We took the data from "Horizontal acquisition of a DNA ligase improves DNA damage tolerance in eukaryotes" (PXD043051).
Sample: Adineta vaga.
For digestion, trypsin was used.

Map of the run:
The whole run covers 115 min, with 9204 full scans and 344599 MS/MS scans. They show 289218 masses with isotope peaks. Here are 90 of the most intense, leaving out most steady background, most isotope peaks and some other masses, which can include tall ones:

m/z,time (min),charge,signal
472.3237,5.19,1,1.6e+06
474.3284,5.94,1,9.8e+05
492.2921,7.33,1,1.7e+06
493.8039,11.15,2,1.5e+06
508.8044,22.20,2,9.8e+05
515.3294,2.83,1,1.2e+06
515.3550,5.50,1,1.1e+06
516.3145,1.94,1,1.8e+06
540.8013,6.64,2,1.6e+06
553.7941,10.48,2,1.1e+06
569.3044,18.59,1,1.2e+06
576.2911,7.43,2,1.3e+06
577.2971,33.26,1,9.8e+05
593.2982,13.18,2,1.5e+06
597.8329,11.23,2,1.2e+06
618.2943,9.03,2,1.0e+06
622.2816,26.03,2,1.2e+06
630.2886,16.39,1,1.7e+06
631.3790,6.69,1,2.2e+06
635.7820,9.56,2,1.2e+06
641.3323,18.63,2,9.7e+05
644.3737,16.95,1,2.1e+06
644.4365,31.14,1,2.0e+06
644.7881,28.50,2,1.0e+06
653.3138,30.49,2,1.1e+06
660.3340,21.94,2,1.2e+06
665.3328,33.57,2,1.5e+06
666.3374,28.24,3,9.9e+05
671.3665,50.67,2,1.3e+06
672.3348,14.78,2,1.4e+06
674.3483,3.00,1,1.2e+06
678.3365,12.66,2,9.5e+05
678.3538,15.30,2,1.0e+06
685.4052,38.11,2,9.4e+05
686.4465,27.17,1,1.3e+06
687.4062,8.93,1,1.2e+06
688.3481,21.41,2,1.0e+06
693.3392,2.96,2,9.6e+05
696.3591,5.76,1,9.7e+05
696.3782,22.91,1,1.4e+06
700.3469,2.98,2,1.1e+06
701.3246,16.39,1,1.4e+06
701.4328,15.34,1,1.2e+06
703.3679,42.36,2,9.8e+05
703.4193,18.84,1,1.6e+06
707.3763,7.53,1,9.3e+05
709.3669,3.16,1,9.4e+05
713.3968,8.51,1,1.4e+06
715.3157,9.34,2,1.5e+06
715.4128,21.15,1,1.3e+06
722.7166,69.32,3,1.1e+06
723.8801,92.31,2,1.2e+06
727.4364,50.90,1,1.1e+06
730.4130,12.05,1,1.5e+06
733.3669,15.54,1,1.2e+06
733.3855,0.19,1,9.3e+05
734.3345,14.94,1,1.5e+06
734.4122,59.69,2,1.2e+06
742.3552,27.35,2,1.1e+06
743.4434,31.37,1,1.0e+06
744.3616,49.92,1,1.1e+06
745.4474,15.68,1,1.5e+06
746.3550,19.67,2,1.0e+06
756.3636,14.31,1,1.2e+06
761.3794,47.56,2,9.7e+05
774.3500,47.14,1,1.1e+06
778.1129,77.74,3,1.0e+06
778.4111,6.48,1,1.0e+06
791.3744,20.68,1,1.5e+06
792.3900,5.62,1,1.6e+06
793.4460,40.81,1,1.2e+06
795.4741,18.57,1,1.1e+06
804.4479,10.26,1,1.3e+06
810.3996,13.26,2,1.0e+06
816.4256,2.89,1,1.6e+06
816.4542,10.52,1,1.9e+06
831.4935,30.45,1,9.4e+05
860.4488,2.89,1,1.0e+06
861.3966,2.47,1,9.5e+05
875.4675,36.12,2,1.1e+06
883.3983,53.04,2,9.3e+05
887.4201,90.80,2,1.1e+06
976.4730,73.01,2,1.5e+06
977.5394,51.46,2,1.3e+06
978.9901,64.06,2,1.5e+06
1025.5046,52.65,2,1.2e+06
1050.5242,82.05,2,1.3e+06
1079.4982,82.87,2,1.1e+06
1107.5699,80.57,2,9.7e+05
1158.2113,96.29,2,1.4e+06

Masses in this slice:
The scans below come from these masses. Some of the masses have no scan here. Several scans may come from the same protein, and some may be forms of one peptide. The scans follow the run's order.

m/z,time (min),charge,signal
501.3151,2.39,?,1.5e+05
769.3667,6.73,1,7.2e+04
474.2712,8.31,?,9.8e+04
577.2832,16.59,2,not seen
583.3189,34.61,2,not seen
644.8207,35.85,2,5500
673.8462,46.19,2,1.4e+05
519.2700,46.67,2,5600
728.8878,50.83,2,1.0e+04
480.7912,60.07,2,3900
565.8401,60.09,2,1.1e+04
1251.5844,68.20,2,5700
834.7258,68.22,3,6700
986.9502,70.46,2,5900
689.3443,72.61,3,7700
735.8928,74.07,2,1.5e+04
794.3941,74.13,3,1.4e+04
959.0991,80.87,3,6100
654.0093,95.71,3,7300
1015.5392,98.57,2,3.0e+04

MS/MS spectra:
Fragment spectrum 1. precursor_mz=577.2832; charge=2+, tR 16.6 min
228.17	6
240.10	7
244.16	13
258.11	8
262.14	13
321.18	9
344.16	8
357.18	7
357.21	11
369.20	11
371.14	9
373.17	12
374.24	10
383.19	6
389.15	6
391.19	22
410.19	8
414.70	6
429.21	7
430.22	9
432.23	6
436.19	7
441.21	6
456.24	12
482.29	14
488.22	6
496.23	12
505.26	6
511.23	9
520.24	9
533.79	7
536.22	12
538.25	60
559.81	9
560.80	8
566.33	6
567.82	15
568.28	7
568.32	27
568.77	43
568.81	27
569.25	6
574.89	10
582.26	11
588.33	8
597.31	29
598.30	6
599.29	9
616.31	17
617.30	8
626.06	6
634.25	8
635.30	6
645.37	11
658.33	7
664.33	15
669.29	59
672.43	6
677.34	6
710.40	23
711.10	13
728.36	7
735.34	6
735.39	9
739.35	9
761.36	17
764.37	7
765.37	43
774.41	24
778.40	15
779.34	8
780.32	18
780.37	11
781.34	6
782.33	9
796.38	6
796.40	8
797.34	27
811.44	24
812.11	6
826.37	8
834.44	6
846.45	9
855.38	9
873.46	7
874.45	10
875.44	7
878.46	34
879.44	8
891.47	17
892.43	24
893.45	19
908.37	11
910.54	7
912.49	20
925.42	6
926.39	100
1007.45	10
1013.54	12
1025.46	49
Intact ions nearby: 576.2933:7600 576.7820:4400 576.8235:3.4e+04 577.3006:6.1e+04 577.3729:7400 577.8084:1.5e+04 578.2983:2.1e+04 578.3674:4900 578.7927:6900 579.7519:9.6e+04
Peak labels:
262.14	y2
391.19	y3
538.25	y4
669.29	y5
797.34	y6
926.39	y7
1025.46	y8
228.17	b2
357.21	b3
616.31	b5
892.43	b7
1007.45	b8
373.17	y3-H2O
520.24	y4-H2O
779.34	y6-H2O
780.32	y6-NH3
908.37	y7-H2O
598.30	b5-H2O
599.29	b5-NH3
568.28	p-H2O++
568.77	p-NH3++
357.18	int(VEQ)
371.14	int(EQM-H2O)
389.15	int(EQM)
488.22	int(VEQM)
Possible sequences:
  KVEQMFEDK (confident)
Protein: Uncharacterized protein (EDS130_LOCUS23163, A0A814TFC7, Adineta ricciae)
Probably mixed in: QNTHTLTLPK [z=2] - y2 244.16, b5 582.26, y6 672.43, b7 796.40, y8 910.54

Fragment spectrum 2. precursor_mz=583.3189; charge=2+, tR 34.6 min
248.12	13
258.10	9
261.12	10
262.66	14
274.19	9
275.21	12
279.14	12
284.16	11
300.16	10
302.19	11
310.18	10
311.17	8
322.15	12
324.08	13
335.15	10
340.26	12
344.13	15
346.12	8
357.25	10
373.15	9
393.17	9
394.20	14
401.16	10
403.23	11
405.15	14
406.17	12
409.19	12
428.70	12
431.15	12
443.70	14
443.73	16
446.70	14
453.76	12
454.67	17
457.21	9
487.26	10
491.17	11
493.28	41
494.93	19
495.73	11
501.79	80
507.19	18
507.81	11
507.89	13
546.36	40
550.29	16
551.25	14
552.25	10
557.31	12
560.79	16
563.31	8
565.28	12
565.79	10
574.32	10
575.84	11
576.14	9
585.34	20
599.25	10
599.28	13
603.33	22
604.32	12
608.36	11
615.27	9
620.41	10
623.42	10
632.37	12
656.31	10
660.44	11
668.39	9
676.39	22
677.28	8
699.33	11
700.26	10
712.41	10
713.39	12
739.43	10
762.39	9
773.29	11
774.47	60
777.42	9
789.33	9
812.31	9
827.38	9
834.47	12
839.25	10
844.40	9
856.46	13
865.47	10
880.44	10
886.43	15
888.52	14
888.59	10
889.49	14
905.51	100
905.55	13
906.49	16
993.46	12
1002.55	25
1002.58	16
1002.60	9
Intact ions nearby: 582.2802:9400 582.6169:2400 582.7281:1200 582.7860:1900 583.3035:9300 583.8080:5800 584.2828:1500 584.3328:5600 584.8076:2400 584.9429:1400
Peak labels:
275.21	y2
546.36	y5
774.47	y7
905.51	y8
1002.55	y9
501.79	y9++
507.19	b4
493.28	y9-NH3++
574.32	p-H2O++
344.13	int(PMD)
457.21	int(PMDL)
Possible sequences:
  YPMDLGTIKK (confident)
Protein: Uncharacterized protein (EDS130_LOCUS23163, A0A814TFC7, Adineta ricciae)

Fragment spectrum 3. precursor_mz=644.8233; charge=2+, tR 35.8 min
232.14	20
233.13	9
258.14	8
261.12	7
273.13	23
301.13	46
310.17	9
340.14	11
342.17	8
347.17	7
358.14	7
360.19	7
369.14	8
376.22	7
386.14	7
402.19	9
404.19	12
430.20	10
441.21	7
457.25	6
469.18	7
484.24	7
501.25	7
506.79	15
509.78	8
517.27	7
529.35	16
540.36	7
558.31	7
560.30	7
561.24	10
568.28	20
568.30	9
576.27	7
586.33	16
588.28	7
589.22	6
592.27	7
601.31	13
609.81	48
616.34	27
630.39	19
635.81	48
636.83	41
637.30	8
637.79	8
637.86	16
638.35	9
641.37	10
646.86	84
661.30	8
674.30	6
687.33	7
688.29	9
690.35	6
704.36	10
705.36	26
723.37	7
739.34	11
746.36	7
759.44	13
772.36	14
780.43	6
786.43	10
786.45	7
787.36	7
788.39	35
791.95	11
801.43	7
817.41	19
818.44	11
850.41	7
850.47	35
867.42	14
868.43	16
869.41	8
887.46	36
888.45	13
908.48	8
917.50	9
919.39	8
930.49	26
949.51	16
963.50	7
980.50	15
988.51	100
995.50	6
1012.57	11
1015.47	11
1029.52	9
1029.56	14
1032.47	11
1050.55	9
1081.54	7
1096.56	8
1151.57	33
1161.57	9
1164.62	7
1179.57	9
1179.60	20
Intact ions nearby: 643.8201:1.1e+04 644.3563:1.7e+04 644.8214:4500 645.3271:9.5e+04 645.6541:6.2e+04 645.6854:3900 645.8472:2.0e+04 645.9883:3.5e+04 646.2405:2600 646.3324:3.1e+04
Peak labels: none made
Possible sequences: unidentified

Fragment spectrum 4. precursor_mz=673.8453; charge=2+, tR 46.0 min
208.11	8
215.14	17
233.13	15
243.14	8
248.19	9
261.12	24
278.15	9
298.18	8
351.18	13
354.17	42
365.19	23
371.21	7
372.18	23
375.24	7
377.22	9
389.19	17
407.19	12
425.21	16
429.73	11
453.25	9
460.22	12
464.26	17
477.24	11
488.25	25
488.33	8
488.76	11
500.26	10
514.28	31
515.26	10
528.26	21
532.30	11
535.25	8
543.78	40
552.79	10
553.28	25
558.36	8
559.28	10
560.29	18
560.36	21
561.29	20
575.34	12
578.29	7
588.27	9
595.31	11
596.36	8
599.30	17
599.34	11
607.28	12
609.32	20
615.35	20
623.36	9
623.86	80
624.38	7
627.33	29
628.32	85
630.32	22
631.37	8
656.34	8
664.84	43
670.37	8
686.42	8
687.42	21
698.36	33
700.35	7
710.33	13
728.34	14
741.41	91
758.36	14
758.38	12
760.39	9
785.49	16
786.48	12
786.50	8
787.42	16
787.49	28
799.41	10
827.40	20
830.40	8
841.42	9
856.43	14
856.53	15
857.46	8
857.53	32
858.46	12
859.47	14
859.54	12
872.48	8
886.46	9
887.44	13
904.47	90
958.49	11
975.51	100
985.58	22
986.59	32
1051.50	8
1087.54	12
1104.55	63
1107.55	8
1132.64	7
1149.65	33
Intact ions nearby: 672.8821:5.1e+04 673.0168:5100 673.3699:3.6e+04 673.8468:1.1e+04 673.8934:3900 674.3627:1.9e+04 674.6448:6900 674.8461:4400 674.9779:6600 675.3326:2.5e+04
Peak labels:
278.15	y2
377.22	y3
514.28	y4
628.32	y5
741.41	y6
371.21	y6++
904.47	y7
975.51	y8
488.25	y8++
1104.55	y9
552.79	y9++
609.32	y10++
372.18	b3
261.12	y2-NH3
887.44	y7-NH3
958.49	y8-NH3
1087.54	y9-NH3
543.78	y9-H2O++
354.17	b3-H2O
425.21	b4-H2O
588.27	b5-H2O
1051.50	b9-H2O
215.14	a2
664.84	p-H2O++
351.18	int(NHV)
365.19	int(INH)
464.26	int(INHV)
477.24	int(LEAY)
528.26	int(YINH)
Possible sequences:
  ELEAYINHVMK (confident)
Protein: Uncharacterized protein (EDS130_LOCUS23163, A0A814TFC7, Adineta ricciae)

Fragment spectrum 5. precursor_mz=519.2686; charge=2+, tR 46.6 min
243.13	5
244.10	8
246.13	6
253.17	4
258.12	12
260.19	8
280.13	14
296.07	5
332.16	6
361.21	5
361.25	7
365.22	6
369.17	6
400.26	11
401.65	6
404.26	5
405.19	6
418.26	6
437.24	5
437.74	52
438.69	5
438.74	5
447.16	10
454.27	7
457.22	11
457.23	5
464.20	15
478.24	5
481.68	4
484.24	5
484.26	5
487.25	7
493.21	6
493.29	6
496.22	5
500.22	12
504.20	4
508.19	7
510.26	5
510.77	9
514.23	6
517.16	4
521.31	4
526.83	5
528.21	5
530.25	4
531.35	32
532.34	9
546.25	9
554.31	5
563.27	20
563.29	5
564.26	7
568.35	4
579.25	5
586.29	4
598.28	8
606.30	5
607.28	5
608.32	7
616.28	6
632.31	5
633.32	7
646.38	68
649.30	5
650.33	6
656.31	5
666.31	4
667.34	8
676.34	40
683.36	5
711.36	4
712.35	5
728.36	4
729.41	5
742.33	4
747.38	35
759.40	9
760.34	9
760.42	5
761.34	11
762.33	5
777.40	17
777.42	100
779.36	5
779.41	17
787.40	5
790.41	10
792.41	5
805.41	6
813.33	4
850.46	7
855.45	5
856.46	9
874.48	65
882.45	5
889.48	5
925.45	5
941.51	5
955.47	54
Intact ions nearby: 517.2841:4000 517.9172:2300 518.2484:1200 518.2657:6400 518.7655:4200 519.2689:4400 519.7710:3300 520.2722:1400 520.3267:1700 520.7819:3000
Against scan 2, the neutral mass is about 128.10 Da lighter. Shifted by that mass, divided by the ion's charge: that scan's y5 to 418.26 (y4 here), y7 to 646.38 (y6 here), y8 to 777.42 (y7 here), y9++ to 437.74 (y8++ here).
Peak labels:
260.19	y2
361.25	y3
418.26	y4
531.35	y5
646.38	y6
777.42	y7
874.48	y8
437.74	y8++
400.26	y4-H2O
759.40	y7-H2O
856.46	y8-H2O
760.34	b7-H2O
510.26	p-H2O++
510.77	p-NH3++
514.23	int(PMDLG)
Possible sequences:
  YPMDLGTIK (confident)
Protein: Uncharacterized protein (EDS130_LOCUS23163, A0A814TFC7, Adineta ricciae)

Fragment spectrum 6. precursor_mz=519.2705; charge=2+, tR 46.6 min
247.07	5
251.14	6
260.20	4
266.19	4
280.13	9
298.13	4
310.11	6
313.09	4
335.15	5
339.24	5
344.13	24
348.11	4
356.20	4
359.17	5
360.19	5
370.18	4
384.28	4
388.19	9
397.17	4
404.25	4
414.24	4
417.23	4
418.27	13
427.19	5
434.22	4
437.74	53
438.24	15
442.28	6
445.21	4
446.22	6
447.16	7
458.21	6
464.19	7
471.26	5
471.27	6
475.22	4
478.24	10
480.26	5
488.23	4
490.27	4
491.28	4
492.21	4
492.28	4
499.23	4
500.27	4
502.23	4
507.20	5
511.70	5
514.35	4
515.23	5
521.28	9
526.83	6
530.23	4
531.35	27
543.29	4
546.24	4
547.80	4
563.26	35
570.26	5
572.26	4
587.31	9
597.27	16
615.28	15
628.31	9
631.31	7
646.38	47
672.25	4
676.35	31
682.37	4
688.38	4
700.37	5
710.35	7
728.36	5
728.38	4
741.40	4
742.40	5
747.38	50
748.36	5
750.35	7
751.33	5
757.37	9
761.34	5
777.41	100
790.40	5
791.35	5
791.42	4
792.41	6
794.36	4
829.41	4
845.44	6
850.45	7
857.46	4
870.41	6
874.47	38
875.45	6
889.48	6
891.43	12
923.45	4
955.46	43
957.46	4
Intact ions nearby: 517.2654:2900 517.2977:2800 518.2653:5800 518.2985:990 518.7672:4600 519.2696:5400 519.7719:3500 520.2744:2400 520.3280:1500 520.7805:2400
Same precursor as scan 5 and at about the same time. Shared peaks include that scan's y2, y4, y5, y6, y7, y8 and y8++.
Peak labels:
260.20	y2
418.27	y4
531.35	y5
646.38	y6
777.41	y7
874.47	y8
437.74	y8++
507.20	b4
891.43	b8
857.46	y8-NH3
344.13	int(PMD)
615.28	int(PMDLGT)
Possible sequences:
  YPMDLGTIK (confident)
Protein: Uncharacterized protein (EDS130_LOCUS23163, A0A814TFC7, Adineta ricciae)

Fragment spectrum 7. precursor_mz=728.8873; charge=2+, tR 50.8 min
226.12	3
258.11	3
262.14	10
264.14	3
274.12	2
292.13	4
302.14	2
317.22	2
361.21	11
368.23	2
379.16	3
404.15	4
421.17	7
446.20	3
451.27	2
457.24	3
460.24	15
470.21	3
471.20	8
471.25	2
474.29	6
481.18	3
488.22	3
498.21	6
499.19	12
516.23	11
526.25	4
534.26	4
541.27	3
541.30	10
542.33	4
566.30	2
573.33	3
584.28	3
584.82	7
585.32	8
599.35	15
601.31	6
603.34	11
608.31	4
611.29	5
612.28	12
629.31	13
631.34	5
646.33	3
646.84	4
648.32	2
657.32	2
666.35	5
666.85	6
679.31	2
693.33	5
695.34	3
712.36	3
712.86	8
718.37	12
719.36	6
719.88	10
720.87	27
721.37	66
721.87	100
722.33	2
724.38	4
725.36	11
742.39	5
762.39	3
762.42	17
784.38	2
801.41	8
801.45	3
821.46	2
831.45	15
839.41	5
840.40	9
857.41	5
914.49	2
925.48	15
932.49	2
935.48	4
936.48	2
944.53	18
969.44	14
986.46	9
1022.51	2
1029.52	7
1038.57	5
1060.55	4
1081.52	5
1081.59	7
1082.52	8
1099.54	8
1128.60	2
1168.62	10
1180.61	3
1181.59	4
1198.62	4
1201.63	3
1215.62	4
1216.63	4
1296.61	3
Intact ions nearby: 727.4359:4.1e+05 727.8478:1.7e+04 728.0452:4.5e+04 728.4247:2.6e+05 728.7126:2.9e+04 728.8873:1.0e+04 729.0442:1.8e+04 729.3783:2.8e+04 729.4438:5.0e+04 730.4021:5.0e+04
Peak labels:
460.24	y4
573.33	y5
801.41	y7
914.49	y8
1029.52	y9
1128.60	y10
1215.62	y11
608.31	y11++
784.38	y7-NH3
526.25	b5-NH3
719.88	p-H2O++
1216.63	y11 isotope
Possible sequences:
  QLSVDINNLPSEK (probable)
Protein: Uncharacterized protein (EDS130_LOCUS23163, A0A814TFC7, Adineta ricciae)

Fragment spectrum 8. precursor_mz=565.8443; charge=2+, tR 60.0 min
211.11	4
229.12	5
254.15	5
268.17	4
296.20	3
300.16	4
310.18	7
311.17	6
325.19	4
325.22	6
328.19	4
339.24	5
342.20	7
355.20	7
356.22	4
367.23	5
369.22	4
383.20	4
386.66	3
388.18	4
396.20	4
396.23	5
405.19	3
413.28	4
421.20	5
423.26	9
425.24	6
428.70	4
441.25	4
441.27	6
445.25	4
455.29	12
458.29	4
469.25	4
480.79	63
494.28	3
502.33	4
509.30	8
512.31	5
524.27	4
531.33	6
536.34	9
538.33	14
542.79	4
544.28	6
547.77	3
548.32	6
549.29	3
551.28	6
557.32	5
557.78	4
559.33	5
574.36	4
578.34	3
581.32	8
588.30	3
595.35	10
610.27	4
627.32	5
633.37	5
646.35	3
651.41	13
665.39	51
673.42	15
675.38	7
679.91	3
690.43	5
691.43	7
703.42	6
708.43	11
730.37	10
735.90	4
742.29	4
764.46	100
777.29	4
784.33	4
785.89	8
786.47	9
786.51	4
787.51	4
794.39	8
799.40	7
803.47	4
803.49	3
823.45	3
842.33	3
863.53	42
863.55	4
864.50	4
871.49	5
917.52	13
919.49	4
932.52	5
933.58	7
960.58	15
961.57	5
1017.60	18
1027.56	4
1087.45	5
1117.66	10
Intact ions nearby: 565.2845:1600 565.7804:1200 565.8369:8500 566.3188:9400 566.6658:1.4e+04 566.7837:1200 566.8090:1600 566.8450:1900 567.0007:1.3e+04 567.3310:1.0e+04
Peak labels:
310.18	y2
423.26	y3
665.39	y5
764.46	y6
863.53	y7
960.58	y8
480.79	y8++
1017.60	y9
509.30	y9++
268.17	b3
367.23	b4
595.35	b6
708.43	b7
339.24	a4
254.15	int(GPV)
296.20	int(PVV)
328.19	int(VVE)
342.20	int(VEI)
356.22	int(EII)
425.24	int(PVVE)
441.27	int(VVEI)
455.29	int(VEII)
538.33	int(PVVEI)
651.41	int(PVVEII)
Possible sequences:
  LGPVVEIIYK (confident)
Protein: Uncharacterized protein (EDS130_LOCUS23163, A0A814TFC7, Adineta ricciae)

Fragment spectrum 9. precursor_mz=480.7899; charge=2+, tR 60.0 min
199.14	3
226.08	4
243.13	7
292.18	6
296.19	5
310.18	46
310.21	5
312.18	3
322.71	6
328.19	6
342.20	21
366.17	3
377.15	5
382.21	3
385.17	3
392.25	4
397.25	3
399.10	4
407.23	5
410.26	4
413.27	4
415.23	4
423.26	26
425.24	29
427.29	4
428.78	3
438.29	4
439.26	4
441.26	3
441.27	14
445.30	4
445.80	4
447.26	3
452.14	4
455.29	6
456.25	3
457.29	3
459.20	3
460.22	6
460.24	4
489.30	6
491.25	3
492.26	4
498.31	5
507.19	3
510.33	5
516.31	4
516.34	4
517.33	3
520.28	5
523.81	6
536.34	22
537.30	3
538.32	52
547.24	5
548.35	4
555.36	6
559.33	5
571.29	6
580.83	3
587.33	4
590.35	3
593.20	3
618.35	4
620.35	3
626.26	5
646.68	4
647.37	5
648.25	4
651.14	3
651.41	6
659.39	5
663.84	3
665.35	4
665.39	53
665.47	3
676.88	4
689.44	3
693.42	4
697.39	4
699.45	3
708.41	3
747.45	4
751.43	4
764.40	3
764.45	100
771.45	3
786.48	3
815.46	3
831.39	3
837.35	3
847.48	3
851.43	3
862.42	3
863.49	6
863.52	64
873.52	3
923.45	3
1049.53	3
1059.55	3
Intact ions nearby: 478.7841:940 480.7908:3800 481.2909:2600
Compared with scan 8, this peptide measures about 170.11 Da lighter. The two peak together, so the shorter may have broken off the longer in the ion source. Shared peaks include scan 8's y2, y3, y5, y6 and y7. Shifted by that mass: that scan's b6 to 425.24 (b4 here), b7 to 538.32 (b5 here).
Peak labels:
310.18	y2
423.26	y3
536.34	y4
665.39	y5
764.45	y6
863.52	y7
296.19	b3
425.24	b4
538.32	b5
651.41	b6
647.37	y5-H2O
407.23	b4-H2O
397.25	a4
510.33	a5
199.14	int(VV)
328.19	int(VVE)
342.20	int(VEI)
441.27	int(VVEI)
455.29	int(VEII)
Possible sequences:
  PVVEIIYK (confident)
Protein: Uncharacterized protein (EDS130_LOCUS23163, A0A814TFC7, Adineta ricciae)

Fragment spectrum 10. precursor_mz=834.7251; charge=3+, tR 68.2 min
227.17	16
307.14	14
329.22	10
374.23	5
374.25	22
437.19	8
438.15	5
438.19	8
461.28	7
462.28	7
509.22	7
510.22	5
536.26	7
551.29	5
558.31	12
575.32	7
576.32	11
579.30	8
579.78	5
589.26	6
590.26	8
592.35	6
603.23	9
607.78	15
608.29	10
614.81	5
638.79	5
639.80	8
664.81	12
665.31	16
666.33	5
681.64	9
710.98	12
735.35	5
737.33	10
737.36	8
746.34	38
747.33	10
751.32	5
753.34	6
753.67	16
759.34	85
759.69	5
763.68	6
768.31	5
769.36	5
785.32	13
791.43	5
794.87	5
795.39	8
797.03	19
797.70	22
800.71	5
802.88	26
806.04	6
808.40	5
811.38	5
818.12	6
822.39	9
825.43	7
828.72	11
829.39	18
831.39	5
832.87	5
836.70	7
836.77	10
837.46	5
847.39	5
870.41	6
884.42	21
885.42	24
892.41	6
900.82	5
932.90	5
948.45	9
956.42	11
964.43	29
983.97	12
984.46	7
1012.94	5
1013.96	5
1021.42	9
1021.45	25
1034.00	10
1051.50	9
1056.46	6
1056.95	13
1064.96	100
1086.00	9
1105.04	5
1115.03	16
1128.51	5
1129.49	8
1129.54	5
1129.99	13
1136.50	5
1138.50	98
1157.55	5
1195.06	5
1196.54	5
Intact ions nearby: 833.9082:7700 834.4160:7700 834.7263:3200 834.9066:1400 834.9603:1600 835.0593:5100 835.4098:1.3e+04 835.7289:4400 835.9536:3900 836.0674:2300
Peak labels:
307.14	y2
438.19	y3
509.22	y4
608.29	y5
822.39	y7
1157.55	y10
607.78	y11++
664.81	y12++
746.34	y13++
802.88	y14++
884.42	y15++
964.43	y16++
1021.45	y17++
1064.96	y18++
1138.50	y19++
759.34	y19+++
1195.06	y20++
797.03	y20+++
227.17	b2
374.25	b3
461.28	b4
575.32	b5
735.35	b6
1196.54	y11-H2O
737.33	y13-H2O++
1012.94	y17-NH3++
1056.46	y18-NH3++
1129.49	y19-H2O++
1129.99	y19-NH3++
828.72	p-H2O+++
437.19	int(C[Carbamidomethyl]YL)
438.15	int(NC[Carbamidomethyl]Y)
665.31	y12++ isotope
1056.95	y18-NH3++ isotope
Possible sequences:
  LIFSNC[Carbamidomethyl]YLYNGPHTDVVAMC[Carbamidomethyl]K (confident)
Protein: Uncharacterized protein (EDS130_LOCUS23163, A0A814TFC7, Adineta ricciae)

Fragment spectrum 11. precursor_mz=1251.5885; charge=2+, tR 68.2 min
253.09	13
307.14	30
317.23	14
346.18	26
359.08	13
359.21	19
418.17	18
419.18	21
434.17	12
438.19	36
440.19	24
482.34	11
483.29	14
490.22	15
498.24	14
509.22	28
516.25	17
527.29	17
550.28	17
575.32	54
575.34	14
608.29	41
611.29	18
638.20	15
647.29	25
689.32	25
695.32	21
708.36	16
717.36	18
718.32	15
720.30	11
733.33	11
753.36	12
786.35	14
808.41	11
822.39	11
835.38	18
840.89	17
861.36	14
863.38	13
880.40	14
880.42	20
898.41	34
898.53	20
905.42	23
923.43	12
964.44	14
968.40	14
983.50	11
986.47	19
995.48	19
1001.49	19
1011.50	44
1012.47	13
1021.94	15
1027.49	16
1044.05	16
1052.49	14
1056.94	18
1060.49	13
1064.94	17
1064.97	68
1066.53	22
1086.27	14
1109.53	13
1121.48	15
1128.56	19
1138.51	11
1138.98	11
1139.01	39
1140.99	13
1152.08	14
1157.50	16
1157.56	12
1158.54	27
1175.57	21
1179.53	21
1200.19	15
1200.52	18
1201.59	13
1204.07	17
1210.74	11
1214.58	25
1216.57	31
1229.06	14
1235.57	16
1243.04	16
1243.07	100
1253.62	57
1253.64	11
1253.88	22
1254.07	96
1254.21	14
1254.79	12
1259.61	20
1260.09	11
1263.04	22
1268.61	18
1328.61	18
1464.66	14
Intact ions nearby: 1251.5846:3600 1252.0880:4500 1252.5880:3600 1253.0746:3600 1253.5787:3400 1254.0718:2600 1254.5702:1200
Same neutral mass as scan 10, at another charge and at about the same time. Recurring here: that scan's y3, y4, y5, y7, y10, y16++, y18++ and y19++.
Peak labels:
307.14	y2
438.19	y3
509.22	y4
608.29	y5
822.39	y7
923.43	y8
1060.49	y9
1157.56	y10
1214.58	y11
1328.61	y12
964.44	y16++
1064.97	y18++
1138.51	y19++
575.32	b5
898.41	b7
1011.50	b8
840.89	b14++
905.42	y8-H2O
718.32	b6-NH3
880.40	b7-H2O
1243.07	p-NH3++
Possible sequences:
  LIFSNC[Carbamidomethyl]YLYNGPHTDVVAMC[Carbamidomethyl]K (confident)
Protein: Uncharacterized protein (EDS130_LOCUS23163, A0A814TFC7, Adineta ricciae)

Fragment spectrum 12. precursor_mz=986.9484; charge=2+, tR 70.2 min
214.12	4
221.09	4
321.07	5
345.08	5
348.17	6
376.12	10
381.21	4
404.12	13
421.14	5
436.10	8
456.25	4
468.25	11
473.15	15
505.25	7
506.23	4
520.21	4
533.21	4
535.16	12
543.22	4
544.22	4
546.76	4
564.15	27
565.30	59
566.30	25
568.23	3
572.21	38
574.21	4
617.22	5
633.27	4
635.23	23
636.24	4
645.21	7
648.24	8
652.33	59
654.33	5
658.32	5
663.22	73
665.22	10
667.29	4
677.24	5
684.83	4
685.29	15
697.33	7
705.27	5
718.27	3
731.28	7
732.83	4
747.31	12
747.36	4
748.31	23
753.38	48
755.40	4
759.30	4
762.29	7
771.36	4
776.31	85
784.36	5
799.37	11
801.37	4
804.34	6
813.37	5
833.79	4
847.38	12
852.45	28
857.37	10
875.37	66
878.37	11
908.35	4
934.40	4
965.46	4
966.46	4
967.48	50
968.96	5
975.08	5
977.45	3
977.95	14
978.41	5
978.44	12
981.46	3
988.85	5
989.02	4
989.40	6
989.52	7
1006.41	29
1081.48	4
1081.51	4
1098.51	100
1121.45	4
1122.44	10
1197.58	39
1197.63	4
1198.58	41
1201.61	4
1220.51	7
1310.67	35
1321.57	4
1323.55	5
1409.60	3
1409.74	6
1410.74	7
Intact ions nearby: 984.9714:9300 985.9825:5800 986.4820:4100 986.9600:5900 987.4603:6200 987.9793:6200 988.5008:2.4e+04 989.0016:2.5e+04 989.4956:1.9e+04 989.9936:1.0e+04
Peak labels:
381.21	y3
468.25	y4
565.30	y5
652.33	y6
753.38	y7
852.45	y8
967.48	y9
1098.51	y10
1197.58	y11
1310.67	y12
1409.74	y13
404.12	b4
564.15	b5
663.22	b6
776.31	b7
875.37	b8
1006.41	b9
1121.45	b10
1220.51	b11
1321.57	b12
1081.48	y10-NH3
645.21	b6-H2O
857.37	b8-H2O
635.23	a6
748.31	a7
847.38	a8
977.95	p-H2O++
978.44	p-NH3++
321.07	int(C[Carbamidomethyl]C[Carbamidomethyl])
436.10	int(DC[Carbamidomethyl]C[Carbamidomethyl])
535.16	int(DC[Carbamidomethyl]C[Carbamidomethyl]V)
1198.58	y11 isotope
1410.74	y13 isotope
Possible sequences:
  GADC[Carbamidomethyl]C[Carbamidomethyl]VLVMDVTSPSSFK (confident)
Protein: Uncharacterized protein (EDS130_LOCUS30491, A0A815DJL5, Adineta ricciae)

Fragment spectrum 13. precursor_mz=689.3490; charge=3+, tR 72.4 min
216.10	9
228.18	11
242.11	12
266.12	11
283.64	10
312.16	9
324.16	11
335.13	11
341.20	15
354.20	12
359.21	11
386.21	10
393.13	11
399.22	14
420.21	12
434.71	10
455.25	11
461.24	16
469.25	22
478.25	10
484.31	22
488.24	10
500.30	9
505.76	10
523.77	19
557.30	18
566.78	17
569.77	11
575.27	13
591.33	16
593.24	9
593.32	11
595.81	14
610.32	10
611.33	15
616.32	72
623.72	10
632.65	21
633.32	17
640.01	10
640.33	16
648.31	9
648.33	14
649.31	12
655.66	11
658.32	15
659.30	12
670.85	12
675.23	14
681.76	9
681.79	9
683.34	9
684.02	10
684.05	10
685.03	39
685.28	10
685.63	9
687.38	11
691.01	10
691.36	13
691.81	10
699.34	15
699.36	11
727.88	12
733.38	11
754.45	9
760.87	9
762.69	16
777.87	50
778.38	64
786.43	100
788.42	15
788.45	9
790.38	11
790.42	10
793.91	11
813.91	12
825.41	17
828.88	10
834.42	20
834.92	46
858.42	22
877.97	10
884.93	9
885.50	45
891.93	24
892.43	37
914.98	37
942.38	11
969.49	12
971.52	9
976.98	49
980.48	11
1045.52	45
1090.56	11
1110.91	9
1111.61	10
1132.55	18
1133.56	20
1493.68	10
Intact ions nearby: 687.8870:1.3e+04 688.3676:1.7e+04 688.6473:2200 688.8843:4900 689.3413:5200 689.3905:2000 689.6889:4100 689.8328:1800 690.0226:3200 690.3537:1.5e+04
Peak labels: none made
Possible sequences: not identified

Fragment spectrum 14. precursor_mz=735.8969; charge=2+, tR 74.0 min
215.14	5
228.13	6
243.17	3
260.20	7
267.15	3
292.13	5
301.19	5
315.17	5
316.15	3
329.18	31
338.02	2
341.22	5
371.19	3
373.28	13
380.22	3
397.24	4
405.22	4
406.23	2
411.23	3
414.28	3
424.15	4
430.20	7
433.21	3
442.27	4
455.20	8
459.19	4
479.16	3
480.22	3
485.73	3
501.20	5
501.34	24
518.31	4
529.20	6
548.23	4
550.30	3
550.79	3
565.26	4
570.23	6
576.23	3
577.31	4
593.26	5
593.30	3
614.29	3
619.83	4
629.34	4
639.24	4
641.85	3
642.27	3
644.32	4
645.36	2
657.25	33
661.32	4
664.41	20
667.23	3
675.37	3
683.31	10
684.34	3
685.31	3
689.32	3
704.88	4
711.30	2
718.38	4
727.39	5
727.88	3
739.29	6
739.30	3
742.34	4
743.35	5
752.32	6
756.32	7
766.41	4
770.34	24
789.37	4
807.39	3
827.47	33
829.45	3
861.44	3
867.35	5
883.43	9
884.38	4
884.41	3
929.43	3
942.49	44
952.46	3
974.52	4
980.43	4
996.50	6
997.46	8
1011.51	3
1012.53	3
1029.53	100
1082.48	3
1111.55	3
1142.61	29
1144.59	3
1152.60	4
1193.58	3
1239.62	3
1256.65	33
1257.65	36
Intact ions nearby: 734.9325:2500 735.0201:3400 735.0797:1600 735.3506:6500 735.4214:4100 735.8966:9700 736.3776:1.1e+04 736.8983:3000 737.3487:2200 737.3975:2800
Peak labels:
260.20	y2
373.28	y3
501.34	y4
664.41	y5
827.47	y6
942.49	y7
1029.53	y8
1142.61	y9
1256.65	y10
215.14	b2
329.18	b3
442.27	b4
644.32	b6
807.39	b7
243.17	y2-NH3
1011.51	y8-H2O
1239.62	y10-NH3
619.83	y10-H2O++
789.37	b7-H2O
1193.58	b10-H2O
301.19	a3
414.28	a4
727.39	p-NH3++
228.13	int(LN)
292.13	int(YQ)
315.17	int(NLS)
316.15	int(LSD)
341.22	int(LNL)
405.22	int(YQI)
430.20	int(NLSD)
455.20	int(YYQ)
529.20	int(SDYY)
1257.65	y10 isotope
Possible sequences:
  TLNLSDYYQIIK (confident)
Protein: Uncharacterized protein (EDS130_LOCUS23163, A0A814TFC7, Adineta ricciae)

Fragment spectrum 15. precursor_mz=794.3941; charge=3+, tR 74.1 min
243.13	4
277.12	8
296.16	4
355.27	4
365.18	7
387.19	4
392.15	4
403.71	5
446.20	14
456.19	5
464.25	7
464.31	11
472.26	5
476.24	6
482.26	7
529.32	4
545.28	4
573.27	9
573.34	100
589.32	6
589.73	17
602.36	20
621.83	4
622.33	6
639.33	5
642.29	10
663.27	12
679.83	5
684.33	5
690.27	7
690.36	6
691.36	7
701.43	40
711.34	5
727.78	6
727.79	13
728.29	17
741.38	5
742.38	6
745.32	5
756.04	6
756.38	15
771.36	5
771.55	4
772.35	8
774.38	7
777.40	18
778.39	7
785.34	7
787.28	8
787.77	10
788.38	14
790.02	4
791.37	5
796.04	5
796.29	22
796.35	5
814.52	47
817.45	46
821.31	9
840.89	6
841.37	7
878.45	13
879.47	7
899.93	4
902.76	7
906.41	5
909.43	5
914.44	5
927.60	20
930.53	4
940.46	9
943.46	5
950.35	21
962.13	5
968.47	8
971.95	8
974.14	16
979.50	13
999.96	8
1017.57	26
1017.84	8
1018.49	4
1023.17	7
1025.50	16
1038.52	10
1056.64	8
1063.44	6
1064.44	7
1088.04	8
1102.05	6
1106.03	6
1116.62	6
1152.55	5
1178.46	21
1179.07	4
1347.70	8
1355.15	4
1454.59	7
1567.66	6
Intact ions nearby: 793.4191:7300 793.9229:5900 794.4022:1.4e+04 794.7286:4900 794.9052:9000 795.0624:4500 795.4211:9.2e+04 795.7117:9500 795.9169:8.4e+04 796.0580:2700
Peak labels:
573.34	y5
701.43	y6
814.52	y7
927.60	y8
464.31	y8++
1056.64	y9
602.36	y10++
446.20	b4
690.27	b6
821.31	b7
950.35	b8
1063.44	b9
1178.46	b10
589.73	b10++
663.27	b11++
1454.59	b12
727.79	b12++
1567.66	b13
840.89	b14++
788.38	p-H2O+++
355.27	int(ILK)
392.15	int(DFE)
728.29	b12++ isotope
1064.44	b9 isotope
Possible sequences:
  DSSRDEMEIDFEILKPSTLR (confident)
Protein: Uncharacterized protein (EDS130_LOCUS23163, A0A814TFC7, Adineta ricciae)

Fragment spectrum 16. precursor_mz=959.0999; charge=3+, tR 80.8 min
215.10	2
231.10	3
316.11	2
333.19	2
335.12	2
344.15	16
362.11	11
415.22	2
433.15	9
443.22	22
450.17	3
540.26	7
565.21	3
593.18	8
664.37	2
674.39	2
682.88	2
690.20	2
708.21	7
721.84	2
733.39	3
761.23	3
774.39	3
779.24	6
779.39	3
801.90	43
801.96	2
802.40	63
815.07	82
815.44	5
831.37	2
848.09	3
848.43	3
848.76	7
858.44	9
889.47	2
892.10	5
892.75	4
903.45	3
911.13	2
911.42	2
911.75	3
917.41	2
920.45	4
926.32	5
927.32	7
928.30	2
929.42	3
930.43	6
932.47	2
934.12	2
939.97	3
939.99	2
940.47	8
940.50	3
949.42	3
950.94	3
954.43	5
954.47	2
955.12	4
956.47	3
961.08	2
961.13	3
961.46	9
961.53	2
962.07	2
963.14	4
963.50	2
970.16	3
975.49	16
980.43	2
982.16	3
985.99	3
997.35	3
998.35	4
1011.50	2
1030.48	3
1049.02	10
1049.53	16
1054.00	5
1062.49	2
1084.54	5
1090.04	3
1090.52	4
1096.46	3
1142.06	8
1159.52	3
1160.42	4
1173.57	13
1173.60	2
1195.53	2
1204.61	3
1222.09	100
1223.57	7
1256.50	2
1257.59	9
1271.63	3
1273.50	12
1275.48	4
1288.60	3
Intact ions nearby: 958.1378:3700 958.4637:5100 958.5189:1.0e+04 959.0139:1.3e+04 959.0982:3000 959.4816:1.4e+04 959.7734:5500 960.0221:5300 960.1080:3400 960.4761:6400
Peak labels: none made
Possible sequences: none found

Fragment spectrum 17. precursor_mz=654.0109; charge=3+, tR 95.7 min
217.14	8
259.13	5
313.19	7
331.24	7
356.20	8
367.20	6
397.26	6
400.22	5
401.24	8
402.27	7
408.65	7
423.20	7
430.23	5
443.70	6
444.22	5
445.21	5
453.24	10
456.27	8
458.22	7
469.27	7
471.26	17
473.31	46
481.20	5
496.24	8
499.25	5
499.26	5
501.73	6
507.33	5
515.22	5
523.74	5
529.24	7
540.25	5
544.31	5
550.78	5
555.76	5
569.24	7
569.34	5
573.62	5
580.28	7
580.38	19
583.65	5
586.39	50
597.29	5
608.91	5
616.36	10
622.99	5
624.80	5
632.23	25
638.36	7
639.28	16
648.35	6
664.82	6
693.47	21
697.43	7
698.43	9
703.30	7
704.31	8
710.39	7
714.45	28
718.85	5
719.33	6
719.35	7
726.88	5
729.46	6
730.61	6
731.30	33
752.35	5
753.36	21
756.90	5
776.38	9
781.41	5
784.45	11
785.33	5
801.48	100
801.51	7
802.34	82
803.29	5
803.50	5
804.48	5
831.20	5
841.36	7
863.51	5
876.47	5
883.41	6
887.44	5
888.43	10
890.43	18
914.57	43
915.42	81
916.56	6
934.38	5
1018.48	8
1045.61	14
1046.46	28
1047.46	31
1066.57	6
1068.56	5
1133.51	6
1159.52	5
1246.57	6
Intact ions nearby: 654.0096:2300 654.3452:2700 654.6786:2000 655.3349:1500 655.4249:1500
Peak labels:
331.24	y3
402.27	y4
473.31	y5
586.39	y6
714.45	y7
801.48	y8
401.24	y8++
914.57	y9
1045.61	y10
632.23	b5
731.30	b6
802.34	b7
915.42	b8
458.22	b8++
1046.46	b9
523.74	b9++
580.28	b10++
1246.57	b11
697.43	y7-NH3
784.45	y8-NH3
703.30	a6
648.35	p-NH3+++
313.19	int(QIA)
400.22	int(SQIA)
423.20	int(HDVA)
1047.46	b9 isotope
Possible sequences:
  YSEHDVALMLSQIAAALK (confident)
Protein: non-specific serine/threonine protein kinase (EDS130_LOCUS4089, A0A813RQX6, Adineta ricciae)

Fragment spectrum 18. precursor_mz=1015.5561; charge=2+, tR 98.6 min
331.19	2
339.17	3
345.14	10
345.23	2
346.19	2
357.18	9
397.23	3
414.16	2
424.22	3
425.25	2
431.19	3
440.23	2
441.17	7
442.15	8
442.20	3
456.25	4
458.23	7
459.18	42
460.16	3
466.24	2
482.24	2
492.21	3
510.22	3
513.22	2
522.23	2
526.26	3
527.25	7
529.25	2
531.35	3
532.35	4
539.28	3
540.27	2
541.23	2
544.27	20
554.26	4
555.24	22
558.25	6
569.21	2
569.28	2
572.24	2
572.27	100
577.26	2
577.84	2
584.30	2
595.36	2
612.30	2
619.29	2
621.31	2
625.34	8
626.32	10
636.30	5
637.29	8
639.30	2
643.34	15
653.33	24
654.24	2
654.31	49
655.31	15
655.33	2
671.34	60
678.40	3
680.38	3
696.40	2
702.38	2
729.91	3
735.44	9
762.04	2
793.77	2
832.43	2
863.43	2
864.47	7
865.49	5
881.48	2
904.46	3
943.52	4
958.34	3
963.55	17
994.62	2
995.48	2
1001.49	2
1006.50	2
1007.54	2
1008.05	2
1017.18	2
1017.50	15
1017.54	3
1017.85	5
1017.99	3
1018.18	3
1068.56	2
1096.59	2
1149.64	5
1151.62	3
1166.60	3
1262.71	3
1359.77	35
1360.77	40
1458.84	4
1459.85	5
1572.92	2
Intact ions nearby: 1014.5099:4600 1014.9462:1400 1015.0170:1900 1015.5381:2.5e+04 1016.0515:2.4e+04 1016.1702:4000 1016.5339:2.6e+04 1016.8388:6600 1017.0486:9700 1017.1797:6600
Peak labels:
531.35	y5
735.44	y7
864.47	y8
963.55	y9
1149.64	y10
1262.71	y11
1359.77	y12
680.38	y12++
1458.84	y13
729.91	y13++
345.14	b3
459.18	b4
572.27	b5
671.34	b6
881.48	b8
1166.60	b10
441.17	b4-H2O
442.15	b4-NH3
554.26	b5-H2O
555.24	b5-NH3
653.33	b6-H2O
654.31	b6-NH3
431.19	a4
544.27	a5
643.34	a6
339.17	int(ENI-H2O)
357.18	int(ENI)
458.23	int(TENI)
625.34	int(PLWVE)
1360.77	y12 isotope
1459.85	y13 isotope
Possible sequences:
  NTENIVPLWVEGFLTAVK (confident)
Protein: C1q domain-containing protein (EDS130_LOCUS40071, A0A815A1B4, Adineta ricciae)

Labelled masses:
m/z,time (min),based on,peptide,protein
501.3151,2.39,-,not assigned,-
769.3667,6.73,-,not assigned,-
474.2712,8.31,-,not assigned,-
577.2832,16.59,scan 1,KVEQMFEDK,Uncharacterized protein (A0A814TFC7)
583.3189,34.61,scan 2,YPMDLGTIKK,Uncharacterized protein (A0A814TFC7)
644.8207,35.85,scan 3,not assigned,-
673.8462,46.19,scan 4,ELEAYINHVMK,Uncharacterized protein (A0A814TFC7)
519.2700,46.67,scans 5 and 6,YPMDLGTIK,Uncharacterized protein (A0A814TFC7)
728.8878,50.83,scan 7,QLSVDINNLPSEK,Uncharacterized protein (A0A814TFC7)
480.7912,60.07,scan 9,PVVEIIYK,Uncharacterized protein (A0A814TFC7)
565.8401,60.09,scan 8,LGPVVEIIYK,Uncharacterized protein (A0A814TFC7)
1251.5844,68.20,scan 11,LIFSNC[Carbamidomethyl]YLYNGPHTDVVAMC[Carbamidomethyl]K,Uncharacterized protein (A0A814TFC7)
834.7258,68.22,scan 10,LIFSNC[Carbamidomethyl]YLYNGPHTDVVAMC[Carbamidomethyl]K,Uncharacterized protein (A0A814TFC7)
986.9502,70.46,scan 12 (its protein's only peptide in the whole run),GADC[Carbamidomethyl]C[Carbamidomethyl]VLVMDVTSPSSFK,Uncharacterized protein (A0A815DJL5) (rests on one peptide)
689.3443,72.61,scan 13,not assigned,-
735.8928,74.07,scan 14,TLNLSDYYQIIK,Uncharacterized protein (A0A814TFC7)
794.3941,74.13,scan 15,DSSRDEMEIDFEILKPSTLR,Uncharacterized protein (A0A814TFC7)
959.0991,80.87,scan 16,not assigned,-
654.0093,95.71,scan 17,YSEHDVALMLSQIAAALK,non-specific serine/threonine protein kinase (A0A813RQX6)
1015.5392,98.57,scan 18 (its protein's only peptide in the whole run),NTENIVPLWVEGFLTAVK,C1q domain-containing protein (A0A815A1B4) (rests on one peptide)

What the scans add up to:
- Scans 1, 2, 4, 5, 6, 7, 8, 9, 10, 11, 14 and 15: 10 peptides of Uncharacterized protein (EDS130_LOCUS23163, A0A814TFC7, Adineta ricciae). These scans cover residues 66-75, 329-340, 369-398, 666-688 and 695-725 of its 799 residues.